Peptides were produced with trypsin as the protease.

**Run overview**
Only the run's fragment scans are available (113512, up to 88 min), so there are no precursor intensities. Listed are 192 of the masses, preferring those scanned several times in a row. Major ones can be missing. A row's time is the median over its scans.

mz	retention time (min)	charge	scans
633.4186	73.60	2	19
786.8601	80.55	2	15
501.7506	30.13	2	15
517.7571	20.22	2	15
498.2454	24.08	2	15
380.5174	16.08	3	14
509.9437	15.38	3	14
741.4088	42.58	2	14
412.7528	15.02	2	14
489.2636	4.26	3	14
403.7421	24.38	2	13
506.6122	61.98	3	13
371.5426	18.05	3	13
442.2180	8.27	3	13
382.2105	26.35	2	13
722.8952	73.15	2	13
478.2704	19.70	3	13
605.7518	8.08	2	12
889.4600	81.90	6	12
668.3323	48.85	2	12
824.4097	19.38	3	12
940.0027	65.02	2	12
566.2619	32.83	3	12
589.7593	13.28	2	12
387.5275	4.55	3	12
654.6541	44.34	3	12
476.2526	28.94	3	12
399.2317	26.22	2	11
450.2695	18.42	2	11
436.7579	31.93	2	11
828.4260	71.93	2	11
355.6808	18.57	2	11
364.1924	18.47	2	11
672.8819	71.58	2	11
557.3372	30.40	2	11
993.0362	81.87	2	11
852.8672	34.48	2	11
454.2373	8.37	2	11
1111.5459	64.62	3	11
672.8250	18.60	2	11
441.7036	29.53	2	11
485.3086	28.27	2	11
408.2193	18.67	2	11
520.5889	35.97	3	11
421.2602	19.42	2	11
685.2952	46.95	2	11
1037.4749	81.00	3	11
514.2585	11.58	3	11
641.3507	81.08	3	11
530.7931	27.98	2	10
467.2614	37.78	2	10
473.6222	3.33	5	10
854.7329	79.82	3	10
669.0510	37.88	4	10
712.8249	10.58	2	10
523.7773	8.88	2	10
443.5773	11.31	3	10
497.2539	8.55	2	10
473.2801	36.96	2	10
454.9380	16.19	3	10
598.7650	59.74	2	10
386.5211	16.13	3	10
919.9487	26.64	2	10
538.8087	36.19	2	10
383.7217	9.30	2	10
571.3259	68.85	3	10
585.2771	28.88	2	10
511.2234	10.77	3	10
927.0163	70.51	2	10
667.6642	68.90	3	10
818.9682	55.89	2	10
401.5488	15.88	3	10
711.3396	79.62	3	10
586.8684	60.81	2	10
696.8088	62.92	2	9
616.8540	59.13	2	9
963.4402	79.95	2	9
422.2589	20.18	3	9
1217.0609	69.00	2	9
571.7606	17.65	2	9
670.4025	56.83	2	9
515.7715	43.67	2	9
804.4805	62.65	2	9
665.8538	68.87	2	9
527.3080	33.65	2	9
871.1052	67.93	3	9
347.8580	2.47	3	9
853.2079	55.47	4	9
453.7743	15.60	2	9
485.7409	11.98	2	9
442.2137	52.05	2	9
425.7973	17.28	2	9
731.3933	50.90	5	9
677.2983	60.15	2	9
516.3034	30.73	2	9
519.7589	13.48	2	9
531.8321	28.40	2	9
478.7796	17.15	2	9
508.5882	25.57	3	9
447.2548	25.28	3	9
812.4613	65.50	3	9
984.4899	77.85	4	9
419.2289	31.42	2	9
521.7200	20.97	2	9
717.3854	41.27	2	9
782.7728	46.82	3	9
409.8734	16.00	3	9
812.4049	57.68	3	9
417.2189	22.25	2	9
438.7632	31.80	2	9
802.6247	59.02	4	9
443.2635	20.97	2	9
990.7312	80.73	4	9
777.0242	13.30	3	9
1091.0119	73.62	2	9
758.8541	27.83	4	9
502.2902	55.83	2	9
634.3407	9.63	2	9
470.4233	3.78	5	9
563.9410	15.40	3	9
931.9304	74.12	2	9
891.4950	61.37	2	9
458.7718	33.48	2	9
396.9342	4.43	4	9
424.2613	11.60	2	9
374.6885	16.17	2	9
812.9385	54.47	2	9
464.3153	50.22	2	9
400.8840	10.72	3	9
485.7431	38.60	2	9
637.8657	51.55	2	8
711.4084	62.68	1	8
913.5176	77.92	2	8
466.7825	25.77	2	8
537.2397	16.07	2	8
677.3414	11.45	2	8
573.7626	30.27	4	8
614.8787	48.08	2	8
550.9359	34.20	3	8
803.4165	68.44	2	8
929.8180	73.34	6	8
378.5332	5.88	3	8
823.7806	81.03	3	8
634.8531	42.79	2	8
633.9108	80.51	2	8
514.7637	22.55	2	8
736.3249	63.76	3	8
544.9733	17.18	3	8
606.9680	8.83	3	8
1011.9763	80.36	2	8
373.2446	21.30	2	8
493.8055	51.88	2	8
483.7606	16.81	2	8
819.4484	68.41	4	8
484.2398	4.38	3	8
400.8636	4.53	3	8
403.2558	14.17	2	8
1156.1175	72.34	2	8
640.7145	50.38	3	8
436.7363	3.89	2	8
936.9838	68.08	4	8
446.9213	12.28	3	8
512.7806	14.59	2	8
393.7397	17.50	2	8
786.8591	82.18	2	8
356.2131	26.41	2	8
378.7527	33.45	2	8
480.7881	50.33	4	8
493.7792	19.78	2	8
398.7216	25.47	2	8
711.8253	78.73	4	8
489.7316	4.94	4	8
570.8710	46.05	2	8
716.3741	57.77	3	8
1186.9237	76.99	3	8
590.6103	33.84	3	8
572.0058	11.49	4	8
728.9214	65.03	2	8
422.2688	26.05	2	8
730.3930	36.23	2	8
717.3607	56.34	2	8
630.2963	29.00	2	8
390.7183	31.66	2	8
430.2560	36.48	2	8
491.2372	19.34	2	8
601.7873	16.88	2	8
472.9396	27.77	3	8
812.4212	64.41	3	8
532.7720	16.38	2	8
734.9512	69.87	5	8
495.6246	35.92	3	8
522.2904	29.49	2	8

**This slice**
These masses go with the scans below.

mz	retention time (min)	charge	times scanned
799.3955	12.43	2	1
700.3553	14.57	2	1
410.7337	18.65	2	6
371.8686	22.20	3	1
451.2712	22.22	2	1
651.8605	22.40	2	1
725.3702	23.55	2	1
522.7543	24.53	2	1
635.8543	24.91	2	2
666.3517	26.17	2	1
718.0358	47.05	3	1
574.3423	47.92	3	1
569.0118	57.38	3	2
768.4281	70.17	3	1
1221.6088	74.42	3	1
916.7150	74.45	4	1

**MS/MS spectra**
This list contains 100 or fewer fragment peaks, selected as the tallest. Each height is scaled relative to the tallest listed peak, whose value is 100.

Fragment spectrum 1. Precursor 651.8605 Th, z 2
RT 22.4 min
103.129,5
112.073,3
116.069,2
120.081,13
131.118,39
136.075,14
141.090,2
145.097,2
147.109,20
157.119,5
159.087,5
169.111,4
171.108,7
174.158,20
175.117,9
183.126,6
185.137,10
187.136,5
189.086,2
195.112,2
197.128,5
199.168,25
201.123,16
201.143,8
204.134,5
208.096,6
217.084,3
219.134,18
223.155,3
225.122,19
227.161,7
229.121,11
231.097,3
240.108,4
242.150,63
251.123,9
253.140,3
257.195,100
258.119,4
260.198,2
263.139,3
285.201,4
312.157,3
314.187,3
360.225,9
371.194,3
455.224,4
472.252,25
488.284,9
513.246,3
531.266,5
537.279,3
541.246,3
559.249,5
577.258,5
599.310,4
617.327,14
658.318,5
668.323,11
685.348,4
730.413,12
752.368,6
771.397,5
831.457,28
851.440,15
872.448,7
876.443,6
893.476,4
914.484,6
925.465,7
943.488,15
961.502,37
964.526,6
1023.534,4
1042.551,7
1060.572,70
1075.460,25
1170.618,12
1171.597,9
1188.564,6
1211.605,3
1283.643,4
Labelled peaks: 360.225 = y(3) +NVK | 488.284 = y(4) +Q | 617.327 = y(5) +E | 730.413 = y(6) +L | 831.457 = y(7) +T | 242.150 = b(2) +LQ | 599.310 = y(5)-H2O | 1042.551 = y(9)-NH3 | 225.122 = b(2)-NH3 | 371.194 = internal LEQ
ID: LQVETLEQNVK picked at isotope +2 (secure, 99%)

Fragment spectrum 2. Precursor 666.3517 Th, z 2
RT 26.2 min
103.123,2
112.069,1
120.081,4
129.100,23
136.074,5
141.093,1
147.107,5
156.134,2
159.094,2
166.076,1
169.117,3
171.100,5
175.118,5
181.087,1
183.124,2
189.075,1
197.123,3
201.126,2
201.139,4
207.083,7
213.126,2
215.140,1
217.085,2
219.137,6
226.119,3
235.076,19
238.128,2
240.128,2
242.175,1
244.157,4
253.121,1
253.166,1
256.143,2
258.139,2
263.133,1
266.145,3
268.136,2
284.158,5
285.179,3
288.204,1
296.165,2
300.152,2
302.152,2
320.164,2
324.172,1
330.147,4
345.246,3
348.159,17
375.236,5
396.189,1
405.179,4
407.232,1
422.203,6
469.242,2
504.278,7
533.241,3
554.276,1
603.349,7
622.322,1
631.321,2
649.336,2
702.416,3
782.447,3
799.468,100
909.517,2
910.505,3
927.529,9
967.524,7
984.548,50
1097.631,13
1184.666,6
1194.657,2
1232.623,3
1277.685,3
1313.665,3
Labelled peaks: 175.118 = y(1) +R | 288.204 = y(2) +L | 375.236 = y(3) +S | 504.278 = y(4) +E | 603.349 = y(5) +V | 702.416 = y(6) +V | 799.468 = y(7) +P | 927.529 = y(8) +Q | 984.548 = y(9) +G | 1097.631 = y(10) +L | 1184.666 = y(11) +S | 235.076 = b(2) +M(+15.99)S | 348.159 = b(3) +L | 405.179 = b(4) +G | 533.241 = b(5) +Q | 782.447 = y(7)-NH3 | 909.517 = y(8)-H2O | 910.505 = y(8)-NH3 | 967.524 = y(9)-NH3 | 284.158 = b(3)-CH4SO | 330.147 = b(3)-H2O | 469.242 = b(5)-CH4SO | 207.083 = a(2) | 320.164 = a(3) | 226.119 = internal QP
ID: M(+15.99)SLGQPVVESLR (secure, 99%)

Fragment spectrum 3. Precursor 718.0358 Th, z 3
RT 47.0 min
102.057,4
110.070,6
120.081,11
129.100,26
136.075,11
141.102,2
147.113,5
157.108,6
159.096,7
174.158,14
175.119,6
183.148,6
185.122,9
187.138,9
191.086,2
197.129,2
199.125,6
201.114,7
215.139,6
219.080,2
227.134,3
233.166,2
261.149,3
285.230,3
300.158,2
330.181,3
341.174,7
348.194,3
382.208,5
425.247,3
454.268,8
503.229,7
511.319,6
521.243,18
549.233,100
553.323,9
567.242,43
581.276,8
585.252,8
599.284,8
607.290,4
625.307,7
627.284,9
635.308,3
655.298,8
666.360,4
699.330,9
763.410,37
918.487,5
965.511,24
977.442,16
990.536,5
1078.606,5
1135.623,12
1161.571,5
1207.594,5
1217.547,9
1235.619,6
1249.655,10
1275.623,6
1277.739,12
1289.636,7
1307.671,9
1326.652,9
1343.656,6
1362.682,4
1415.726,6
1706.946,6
Labelled peaks: 175.119 = y(1) +R | 666.360 = y(5) | 763.410 = y(6) +P | 382.208 = y(6)²⁺ | 990.536 = y(8) +NI | 977.442 = b(8) | 1161.571 = b(10) +IA | 581.276 = b(10)²⁺ | 1275.623 = b(11) +N | 157.108 = y(1)-H2O | 341.174 = b(6)-H2O²⁺ | 110.070 = H immonium | 136.075 = Y immonium
ID: TTHPVYYDIANIPLSYQR picked at isotope +1 (favoured, 75%)

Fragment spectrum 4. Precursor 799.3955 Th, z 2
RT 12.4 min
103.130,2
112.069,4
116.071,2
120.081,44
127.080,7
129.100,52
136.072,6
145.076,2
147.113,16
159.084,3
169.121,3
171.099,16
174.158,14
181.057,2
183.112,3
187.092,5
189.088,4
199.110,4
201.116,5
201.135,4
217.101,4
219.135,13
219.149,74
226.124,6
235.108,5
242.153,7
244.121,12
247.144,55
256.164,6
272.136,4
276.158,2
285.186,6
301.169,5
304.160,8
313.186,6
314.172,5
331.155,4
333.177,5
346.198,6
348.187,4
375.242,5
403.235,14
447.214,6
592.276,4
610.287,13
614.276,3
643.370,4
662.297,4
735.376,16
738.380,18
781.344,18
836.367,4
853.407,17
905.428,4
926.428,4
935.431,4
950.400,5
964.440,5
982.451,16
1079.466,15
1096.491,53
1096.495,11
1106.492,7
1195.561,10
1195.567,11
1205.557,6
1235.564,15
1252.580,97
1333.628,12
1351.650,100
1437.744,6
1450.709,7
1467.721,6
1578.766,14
Labelled peaks: 147.113 = y(1) +K | 276.158 = y(2) +E | 333.177 = y(3) +G | 610.287 = y(5) +YN | 738.380 = y(6) +K | 853.407 = y(7) +D | 982.451 = y(8) +E | 1096.491 = y(9) +N | 1195.561 = y(10) +V | 1252.580 = y(11) +G | 1351.650 = y(12) +V | 1450.709 = y(13) +V | 247.144 = b(2) +FV | 403.235 = b(4) +VG | 592.276 = y(5)-H2O | 964.440 = y(8)-H2O | 1079.466 = y(9)-NH3 | 1235.564 = y(11)-NH3 | 1333.628 = y(12)-H2O | 219.149 = a(2) | 375.242 = a(4) | 256.164 = internal VVG | 120.081 = F immonium
ID: FVVGVNEDKYNGEK (secure, 99%)

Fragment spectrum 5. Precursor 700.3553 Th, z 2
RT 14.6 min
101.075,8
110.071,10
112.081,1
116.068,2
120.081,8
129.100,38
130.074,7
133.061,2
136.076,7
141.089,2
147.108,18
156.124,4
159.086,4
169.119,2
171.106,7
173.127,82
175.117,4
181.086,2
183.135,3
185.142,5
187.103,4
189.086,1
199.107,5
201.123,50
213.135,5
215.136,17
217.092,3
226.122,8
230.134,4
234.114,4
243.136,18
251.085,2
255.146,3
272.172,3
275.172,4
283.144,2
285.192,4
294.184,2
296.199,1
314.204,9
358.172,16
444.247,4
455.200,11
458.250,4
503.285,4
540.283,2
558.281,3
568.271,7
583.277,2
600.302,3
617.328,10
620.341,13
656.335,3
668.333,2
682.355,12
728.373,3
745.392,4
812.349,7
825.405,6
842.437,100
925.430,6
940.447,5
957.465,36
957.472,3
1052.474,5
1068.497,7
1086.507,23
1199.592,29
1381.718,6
Labelled peaks: 275.172 = y(2) +QK | 503.285 = y(4) +DI | 617.328 = y(5) +N | 745.392 = y(6) +Q | 842.437 = y(7) +P | 957.465 = y(8) +D | 1086.507 = y(9) +E | 1199.592 = y(10) +L | 600.302 = y(10)²⁺ | 201.123 = b(2) +TV | 314.204 = b(3) +L | 558.281 = b(5) +ED | 825.405 = y(7)-NH3 | 940.447 = y(8)-NH3 | 1068.497 = y(9)-H2O | 296.199 = b(3)-H2O | 173.127 = a(2) | 243.136 = internal LE | 568.271 = internal PQNDI
ID: TVLEDPQNDIQK (secure, 99%)

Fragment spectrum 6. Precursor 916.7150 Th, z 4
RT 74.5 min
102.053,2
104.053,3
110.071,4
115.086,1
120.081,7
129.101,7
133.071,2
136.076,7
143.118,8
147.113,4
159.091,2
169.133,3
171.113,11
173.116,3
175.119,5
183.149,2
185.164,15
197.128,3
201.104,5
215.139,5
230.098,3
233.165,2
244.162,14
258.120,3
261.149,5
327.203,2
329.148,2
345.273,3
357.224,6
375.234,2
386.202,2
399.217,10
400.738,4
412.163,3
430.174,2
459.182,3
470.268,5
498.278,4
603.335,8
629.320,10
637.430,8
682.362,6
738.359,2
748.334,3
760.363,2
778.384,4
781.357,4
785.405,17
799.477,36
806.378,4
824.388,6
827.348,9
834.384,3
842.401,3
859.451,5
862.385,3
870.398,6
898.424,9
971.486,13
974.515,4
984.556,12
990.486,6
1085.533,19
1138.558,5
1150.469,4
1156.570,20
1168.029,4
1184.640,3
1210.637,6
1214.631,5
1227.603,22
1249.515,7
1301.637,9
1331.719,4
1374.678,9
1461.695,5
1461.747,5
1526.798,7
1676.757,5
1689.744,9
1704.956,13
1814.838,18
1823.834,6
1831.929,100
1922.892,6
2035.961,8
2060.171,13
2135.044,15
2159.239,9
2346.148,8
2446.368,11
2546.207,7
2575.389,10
Labelled peaks: 175.119 = y(1) +R | 375.234 = y(3) +SL | 603.335 = y(5) +VE | 799.477 = y(7) +PV | 984.556 = y(9) +GQ | 1526.798 = y(14) | 738.359 = y(20)³⁺ | 327.203 = b(3) +VIN | 2035.961 = b(18) | 2135.044 = b(19) +V | 2346.148 = b(21) +PN | 357.224 = y(3)-H2O | 2546.207 = b(23)-H2O | 185.164 = a(2) | 386.202 = internal SLGQ | 430.174 = internal PNMS | 104.053 = M immonium | 110.071 = H immonium | 120.081 = F immonium | 159.091 = W immonium
ID: VINSGAEWLHIDIMDGHFVPNMSLGQPVVESLR picked at isotope +3 (probable, 90%)

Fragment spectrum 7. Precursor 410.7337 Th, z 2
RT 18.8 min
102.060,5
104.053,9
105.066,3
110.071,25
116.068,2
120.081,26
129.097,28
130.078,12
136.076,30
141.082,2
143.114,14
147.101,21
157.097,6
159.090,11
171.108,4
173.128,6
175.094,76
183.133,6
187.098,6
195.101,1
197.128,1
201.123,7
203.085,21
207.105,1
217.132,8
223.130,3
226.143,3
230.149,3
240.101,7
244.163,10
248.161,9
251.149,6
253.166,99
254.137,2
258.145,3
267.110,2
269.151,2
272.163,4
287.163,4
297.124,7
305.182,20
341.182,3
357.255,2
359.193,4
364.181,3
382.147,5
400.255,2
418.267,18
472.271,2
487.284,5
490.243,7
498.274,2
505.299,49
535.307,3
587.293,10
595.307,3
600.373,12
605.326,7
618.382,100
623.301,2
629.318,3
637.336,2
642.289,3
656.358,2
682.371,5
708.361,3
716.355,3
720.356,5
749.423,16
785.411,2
Labelled peaks: 248.161 = y(2) +TK | 305.182 = y(3) +G | 418.267 = y(4) +L | 505.299 = y(5) +S | 618.382 = y(6) +L | 749.423 = y(7) +M | 203.085 = b(2) +AM | 230.149 = y(2)-H2O | 400.255 = y(4)-H2O | 201.123 = y(4)-NH3²⁺ | 487.284 = y(5)-H2O | 600.373 = y(6)-H2O | 498.274 = b(5)-H2O | 258.145 = internal SLG | 359.193 = internal SLGT | 104.053 = M immonium
ID: AMLSLGTK (secure, 99%)

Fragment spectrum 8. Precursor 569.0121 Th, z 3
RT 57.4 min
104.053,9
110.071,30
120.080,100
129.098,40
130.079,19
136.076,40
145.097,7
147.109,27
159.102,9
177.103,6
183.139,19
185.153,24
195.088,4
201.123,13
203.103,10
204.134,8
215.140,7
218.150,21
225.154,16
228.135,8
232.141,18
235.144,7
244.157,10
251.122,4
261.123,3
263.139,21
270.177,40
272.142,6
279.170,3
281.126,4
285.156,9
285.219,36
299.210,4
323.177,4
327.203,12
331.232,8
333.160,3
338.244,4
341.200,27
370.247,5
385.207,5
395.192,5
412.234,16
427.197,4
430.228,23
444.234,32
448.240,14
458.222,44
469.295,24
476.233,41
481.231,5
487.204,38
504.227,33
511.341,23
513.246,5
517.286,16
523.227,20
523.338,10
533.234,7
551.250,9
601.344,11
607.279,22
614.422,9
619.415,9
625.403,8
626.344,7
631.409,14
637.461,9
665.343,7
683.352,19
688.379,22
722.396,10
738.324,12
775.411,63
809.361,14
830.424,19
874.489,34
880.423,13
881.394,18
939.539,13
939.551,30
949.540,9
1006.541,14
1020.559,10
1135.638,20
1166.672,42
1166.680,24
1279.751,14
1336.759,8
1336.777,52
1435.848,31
Labelled peaks: 218.150 = y(2) +AK | 331.232 = y(3) +L | 614.422 = y(6) +GIL | 939.539 = y(9) +GHM | 1166.672 = y(12) +GGI | 1279.751 = y(13) +I | 1336.777 = y(14) +G | 1435.848 = y(15) +V | 270.177 = b(3) +VGI | 201.123 = y(2)-NH3 | 104.053 = M immonium | 110.071 = H immonium
ID: VGIVGIGGIGHMGILLAK (probable, 90%)

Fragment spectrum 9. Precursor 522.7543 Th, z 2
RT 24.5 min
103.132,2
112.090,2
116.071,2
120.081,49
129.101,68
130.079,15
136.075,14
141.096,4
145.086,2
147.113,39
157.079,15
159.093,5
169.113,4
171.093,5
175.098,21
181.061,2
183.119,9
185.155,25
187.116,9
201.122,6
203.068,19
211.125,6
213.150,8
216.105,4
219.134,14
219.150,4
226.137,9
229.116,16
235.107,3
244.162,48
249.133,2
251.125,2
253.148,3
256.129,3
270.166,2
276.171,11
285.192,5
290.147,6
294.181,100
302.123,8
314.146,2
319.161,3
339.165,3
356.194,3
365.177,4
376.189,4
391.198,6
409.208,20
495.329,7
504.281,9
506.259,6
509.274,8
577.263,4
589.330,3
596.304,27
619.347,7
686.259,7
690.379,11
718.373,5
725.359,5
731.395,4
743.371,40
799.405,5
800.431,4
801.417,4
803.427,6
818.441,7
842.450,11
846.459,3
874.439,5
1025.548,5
Labelled peaks: 147.113 = y(1) +K | 294.181 = y(2) +F | 509.274 = y(4) +TN | 596.304 = y(5) +S | 743.371 = y(6) +F | 842.450 = y(7) +V | 203.068 = b(2) +SD | 129.101 = y(1)-H2O | 276.171 = y(2)-H2O | 391.198 = y(3)-NH3 | 290.147 = y(5)-NH3²⁺ | 725.359 = y(6)-H2O | 120.081 = F immonium
ID: SDVFSTNFK (secure, 99%)

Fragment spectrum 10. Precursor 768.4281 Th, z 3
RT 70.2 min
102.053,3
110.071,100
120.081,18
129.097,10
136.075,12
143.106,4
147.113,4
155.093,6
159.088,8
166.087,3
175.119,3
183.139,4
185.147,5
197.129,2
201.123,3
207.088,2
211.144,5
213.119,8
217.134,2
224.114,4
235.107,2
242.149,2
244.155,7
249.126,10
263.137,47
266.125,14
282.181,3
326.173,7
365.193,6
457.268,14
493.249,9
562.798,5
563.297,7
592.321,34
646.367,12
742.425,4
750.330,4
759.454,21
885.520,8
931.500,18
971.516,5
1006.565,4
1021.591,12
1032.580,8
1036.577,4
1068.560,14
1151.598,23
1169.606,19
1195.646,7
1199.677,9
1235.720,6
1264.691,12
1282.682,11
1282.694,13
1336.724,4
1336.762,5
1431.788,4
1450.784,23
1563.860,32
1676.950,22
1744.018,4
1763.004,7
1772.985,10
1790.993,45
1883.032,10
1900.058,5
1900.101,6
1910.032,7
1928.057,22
Labelled peaks: 166.087 = y(1) +F | 263.137 = y(2) +P | 1021.591 = y(9) | 1235.720 = y(11) +TL | 266.125 = b(2) +HQ | 493.249 = b(4) +NL | 592.321 = b(5) +V | 931.500 = b(8) +PLE | 1068.560 = b(9) +H | 1169.606 = b(10) +T | 1282.694 = b(11) +L | 1450.784 = b(13) +PA | 1563.860 = b(14) +L | 1676.950 = b(15) +L | 1790.993 = b(16) +N | 1928.057 = b(17) +H | 1151.598 = b(10)-H2O | 1264.691 = b(11)-H2O | 1772.985 = b(16)-H2O | 1910.032 = b(17)-H2O | 1763.004 = a(16) | 1900.058 = a(17) | 197.129 = internal VP | 211.144 = internal PL | 282.181 = internal LPA | 365.193 = internal LNH | 646.367 = internal PALLNH | 110.071 = H immonium | 120.081 = F immonium
ID: HQNLVPLEHTLPALLNHLPF (secure, 99%)

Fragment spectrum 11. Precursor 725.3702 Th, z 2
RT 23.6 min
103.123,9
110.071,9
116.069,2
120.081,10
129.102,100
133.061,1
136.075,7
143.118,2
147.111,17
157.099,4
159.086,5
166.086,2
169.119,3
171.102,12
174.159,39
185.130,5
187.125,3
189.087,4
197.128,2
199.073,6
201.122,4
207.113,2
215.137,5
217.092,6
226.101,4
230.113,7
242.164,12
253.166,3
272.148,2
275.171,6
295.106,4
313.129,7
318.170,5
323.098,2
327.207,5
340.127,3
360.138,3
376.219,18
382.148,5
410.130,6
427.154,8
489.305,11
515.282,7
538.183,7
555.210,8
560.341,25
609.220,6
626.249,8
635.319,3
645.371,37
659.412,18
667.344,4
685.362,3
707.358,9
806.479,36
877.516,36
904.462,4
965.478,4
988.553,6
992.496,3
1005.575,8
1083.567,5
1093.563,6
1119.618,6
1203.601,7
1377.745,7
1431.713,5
Labelled peaks: 147.111 = y(1) +K | 275.171 = y(2) +Q | 376.219 = y(3) +T | 489.305 = y(4) +L | 560.341 = y(5) +A | 659.412 = y(6) +V | 806.479 = y(7) +F | 877.516 = y(8) +A | 1005.575 = y(9) +Q | 1119.618 = y(10) +N | 129.102 = y(1)-H2O | 988.553 = y(9)-NH3 | 199.073 = b(2)-H2O | 427.154 = b(4)-H2O | 626.249 = b(6)-H2O | 189.087 = a(2) | 120.081 = F immonium
ID: ESNNQAFVALTQK (secure, 99%)

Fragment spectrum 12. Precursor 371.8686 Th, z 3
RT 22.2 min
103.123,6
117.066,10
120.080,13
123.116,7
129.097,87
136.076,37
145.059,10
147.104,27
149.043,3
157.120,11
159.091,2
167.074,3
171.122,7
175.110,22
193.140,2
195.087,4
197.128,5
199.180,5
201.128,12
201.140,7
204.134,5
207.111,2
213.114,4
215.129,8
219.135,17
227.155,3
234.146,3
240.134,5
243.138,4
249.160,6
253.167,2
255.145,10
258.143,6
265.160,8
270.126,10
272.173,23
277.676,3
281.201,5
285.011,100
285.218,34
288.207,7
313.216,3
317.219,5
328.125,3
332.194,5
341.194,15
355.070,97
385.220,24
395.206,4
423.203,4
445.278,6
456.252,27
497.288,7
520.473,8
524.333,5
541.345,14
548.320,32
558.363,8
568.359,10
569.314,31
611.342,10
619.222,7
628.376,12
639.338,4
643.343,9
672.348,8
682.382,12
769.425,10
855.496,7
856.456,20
Labelled peaks: 341.194 = y(3) +GHK | 569.314 = y(5) +LD | 682.382 = y(6) +L | 769.425 = y(7) +S | 385.220 = y(7)²⁺ | 856.456 = y(8) +S | 145.059 = b(2) +SG | 258.143 = b(3) +I | 240.134 = b(3)-H2O | 117.066 = a(2)
ID: SGISSLLDGHK (probable, 95%)

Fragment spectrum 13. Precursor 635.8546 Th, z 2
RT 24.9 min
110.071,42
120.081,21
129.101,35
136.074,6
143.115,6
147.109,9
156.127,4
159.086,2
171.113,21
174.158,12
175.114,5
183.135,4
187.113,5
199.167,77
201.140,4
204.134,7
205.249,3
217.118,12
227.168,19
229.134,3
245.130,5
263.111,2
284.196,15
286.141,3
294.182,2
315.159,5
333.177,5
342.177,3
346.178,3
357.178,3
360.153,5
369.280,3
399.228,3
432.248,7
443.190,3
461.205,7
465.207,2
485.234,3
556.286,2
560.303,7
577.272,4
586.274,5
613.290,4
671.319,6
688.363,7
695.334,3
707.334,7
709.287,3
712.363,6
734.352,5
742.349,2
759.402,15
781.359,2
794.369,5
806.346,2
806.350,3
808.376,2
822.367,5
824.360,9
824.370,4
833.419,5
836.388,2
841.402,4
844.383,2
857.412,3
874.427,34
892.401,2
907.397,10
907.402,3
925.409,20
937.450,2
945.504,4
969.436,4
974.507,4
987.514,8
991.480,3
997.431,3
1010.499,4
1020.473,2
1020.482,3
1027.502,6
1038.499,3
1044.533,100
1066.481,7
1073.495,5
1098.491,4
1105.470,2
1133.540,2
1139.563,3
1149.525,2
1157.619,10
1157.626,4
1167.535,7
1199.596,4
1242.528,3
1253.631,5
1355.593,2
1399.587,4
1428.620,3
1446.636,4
Labelled peaks: 204.134 = y(2) +GK | 333.177 = y(3) +E | 432.248 = y(4) +V | 560.303 = y(5) +Q | 688.363 = y(6) +Q | 759.402 = y(7) +A | 874.427 = y(8) +D | 987.514 = y(9) +L | 1044.533 = y(10) +G | 1157.619 = y(11) +I | 284.196 = b(3) +IIG | 129.101 = y(1)-H2O | 1027.502 = y(10)-NH3 | 286.141 = internal GLD | 357.178 = internal QVE | 443.190 = internal DAQQ | 485.234 = internal QQVE
ID: IIGLDAQQVEGK (secure, 99%)

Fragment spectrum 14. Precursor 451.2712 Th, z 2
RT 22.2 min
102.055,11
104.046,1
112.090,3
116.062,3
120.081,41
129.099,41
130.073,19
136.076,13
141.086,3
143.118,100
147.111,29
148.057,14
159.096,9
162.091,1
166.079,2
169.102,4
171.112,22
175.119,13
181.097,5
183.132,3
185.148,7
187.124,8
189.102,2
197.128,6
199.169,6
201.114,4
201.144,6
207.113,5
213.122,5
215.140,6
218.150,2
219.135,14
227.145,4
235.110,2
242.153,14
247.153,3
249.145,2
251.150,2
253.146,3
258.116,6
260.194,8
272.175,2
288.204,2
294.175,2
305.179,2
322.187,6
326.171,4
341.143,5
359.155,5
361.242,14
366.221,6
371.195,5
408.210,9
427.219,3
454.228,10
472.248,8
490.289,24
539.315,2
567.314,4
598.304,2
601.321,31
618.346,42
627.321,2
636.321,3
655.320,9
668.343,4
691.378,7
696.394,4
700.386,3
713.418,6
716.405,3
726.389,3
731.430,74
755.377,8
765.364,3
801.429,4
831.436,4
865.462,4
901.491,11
Labelled peaks: 147.111 = y(1) +K | 260.194 = y(2) +I | 361.242 = y(3) +T | 490.289 = y(4) +E | 618.346 = y(5) +Q | 731.430 = y(6) +L | 366.221 = y(6)²⁺ | 171.112 = b(2) +GL | 601.321 = y(5)-NH3 | 713.418 = y(6)-H2O | 143.118 = a(2) | 197.128 = internal TI-H2O | 215.140 = internal TI | 341.143 = internal QET-H2O | 359.155 = internal QET | 102.055 = E immonium
ID: GLLQETIK (secure, 99%)

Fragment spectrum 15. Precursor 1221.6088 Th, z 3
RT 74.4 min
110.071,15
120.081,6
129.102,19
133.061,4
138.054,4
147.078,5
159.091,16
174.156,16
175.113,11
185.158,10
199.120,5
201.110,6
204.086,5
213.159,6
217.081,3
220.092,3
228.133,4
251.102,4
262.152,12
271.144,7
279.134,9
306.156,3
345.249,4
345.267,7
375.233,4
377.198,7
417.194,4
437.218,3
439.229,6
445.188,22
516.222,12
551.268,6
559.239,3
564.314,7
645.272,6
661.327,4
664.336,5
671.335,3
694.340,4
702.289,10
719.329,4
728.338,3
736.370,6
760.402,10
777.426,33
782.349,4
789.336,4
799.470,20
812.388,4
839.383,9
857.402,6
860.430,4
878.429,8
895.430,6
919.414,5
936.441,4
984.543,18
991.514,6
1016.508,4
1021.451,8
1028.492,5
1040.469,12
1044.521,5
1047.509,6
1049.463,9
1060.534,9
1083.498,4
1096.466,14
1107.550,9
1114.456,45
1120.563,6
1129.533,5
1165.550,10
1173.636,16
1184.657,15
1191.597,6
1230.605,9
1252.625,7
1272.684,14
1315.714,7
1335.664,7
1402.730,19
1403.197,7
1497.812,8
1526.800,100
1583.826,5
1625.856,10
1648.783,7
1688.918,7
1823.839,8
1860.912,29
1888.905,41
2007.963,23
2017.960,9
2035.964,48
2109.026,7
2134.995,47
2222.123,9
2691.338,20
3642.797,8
Labelled peaks: 375.233 = y(3) +SLR | 799.470 = y(7) | 984.543 = y(9) +GQ | 1184.657 = y(11) +SL | 1315.714 = y(12) +M | 1526.800 = y(14) +PN | 1625.856 = y(15) +V | 2691.338 = y(24) | 1402.730 = y(25)²⁺ +L | 213.159 = b(2) +VI | 671.335 = b(7) | 857.402 = b(8) +W | 1107.550 = b(10) +LH | 1335.664 = b(12) +ID | 1888.905 = b(17) | 2035.964 = b(18) +F | 936.441 = b(17)-NH3²⁺ | 2017.960 = b(18)-H2O | 1860.912 = a(17) | 2007.963 = a(18) | 110.071 = H immonium | 120.081 = F immonium | 159.091 = W immonium
ID: VINSGAEWLHIDIMDGHFVPNMSLGQPVVESLR picked at isotope +2 (probable, 90%)

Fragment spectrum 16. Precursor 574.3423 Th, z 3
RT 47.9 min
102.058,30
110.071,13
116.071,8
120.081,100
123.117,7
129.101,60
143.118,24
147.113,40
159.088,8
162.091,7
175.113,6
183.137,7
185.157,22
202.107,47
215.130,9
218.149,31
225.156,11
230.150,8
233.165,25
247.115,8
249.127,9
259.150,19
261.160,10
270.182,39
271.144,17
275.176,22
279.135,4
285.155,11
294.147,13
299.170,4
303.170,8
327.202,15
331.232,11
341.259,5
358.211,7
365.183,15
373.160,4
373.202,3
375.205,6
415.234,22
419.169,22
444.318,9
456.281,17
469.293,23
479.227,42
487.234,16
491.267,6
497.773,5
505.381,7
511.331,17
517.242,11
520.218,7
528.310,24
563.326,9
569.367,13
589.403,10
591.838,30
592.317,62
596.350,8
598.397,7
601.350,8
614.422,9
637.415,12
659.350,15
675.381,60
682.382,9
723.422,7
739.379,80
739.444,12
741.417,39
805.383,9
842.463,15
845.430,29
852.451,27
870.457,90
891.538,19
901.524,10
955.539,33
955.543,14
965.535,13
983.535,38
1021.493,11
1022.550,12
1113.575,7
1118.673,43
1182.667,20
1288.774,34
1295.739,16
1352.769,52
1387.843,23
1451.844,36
Compared with scan 8, this peptide measures about 15.99 Da heavier. The peaks in common include scan 8's b(3), y(2), y(3) and y(6). Shifted by that mass: scan 8's y(9) to 955.539, y(12) to 1182.667, y(13) to 1295.739, y(14) to 1352.769, y(15) to 1451.844.
Labelled peaks: 147.113 = y(1) +K | 218.149 = y(2) +A | 331.232 = y(3) +L | 444.318 = y(4) +L | 614.422 = y(6) +GI | 955.539 = y(9) +GHM(+15.99) | 563.326 = y(11)²⁺ +GI | 1182.667 = y(12) +G | 591.838 = y(12)²⁺ | 1295.739 = y(13) +I | 1352.769 = y(14) +G | 1451.844 = y(15) +V | 270.182 = b(3) +VGI | 891.538 = y(9)-CH4SO | 1118.673 = y(12)-CH4SO | 1288.774 = y(14)-CH4SO | 1387.843 = y(15)-CH4SO | 129.101 = a(2) | 285.155 = internal GIGG | 327.202 = internal GIVG | 110.071 = H immonium
ID: VGIVGIGGIGHM(+15.99)GILLAK (secure, 99%)

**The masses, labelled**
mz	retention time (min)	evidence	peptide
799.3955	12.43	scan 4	FVVGVNEDKYNGEK
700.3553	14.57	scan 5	TVLEDPQNDIQK
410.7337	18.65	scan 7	AMLSLGTK
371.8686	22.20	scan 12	SGISSLLDGHK
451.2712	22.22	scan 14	GLLQETIK
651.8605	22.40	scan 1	LQVETLEQNVK picked at isotope +2
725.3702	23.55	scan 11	ESNNQAFVALTQK
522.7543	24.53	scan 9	SDVFSTNFK
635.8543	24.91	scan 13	IIGLDAQQVEGK
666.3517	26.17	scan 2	M(+15.99)SLGQPVVESLR
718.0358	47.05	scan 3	TTHPVYYDIANIPLSYQR picked at isotope +1 (uncertain)
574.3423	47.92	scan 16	VGIVGIGGIGHM(+15.99)GILLAK
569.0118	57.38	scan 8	VGIVGIGGIGHMGILLAK
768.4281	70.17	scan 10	HQNLVPLEHTLPALLNHLPF
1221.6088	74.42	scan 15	VINSGAEWLHIDIMDGHFVPNMSLGQPVVESLR picked at isotope +2
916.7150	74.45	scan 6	VINSGAEWLHIDIMDGHFVPNMSLGQPVVESLR picked at isotope +3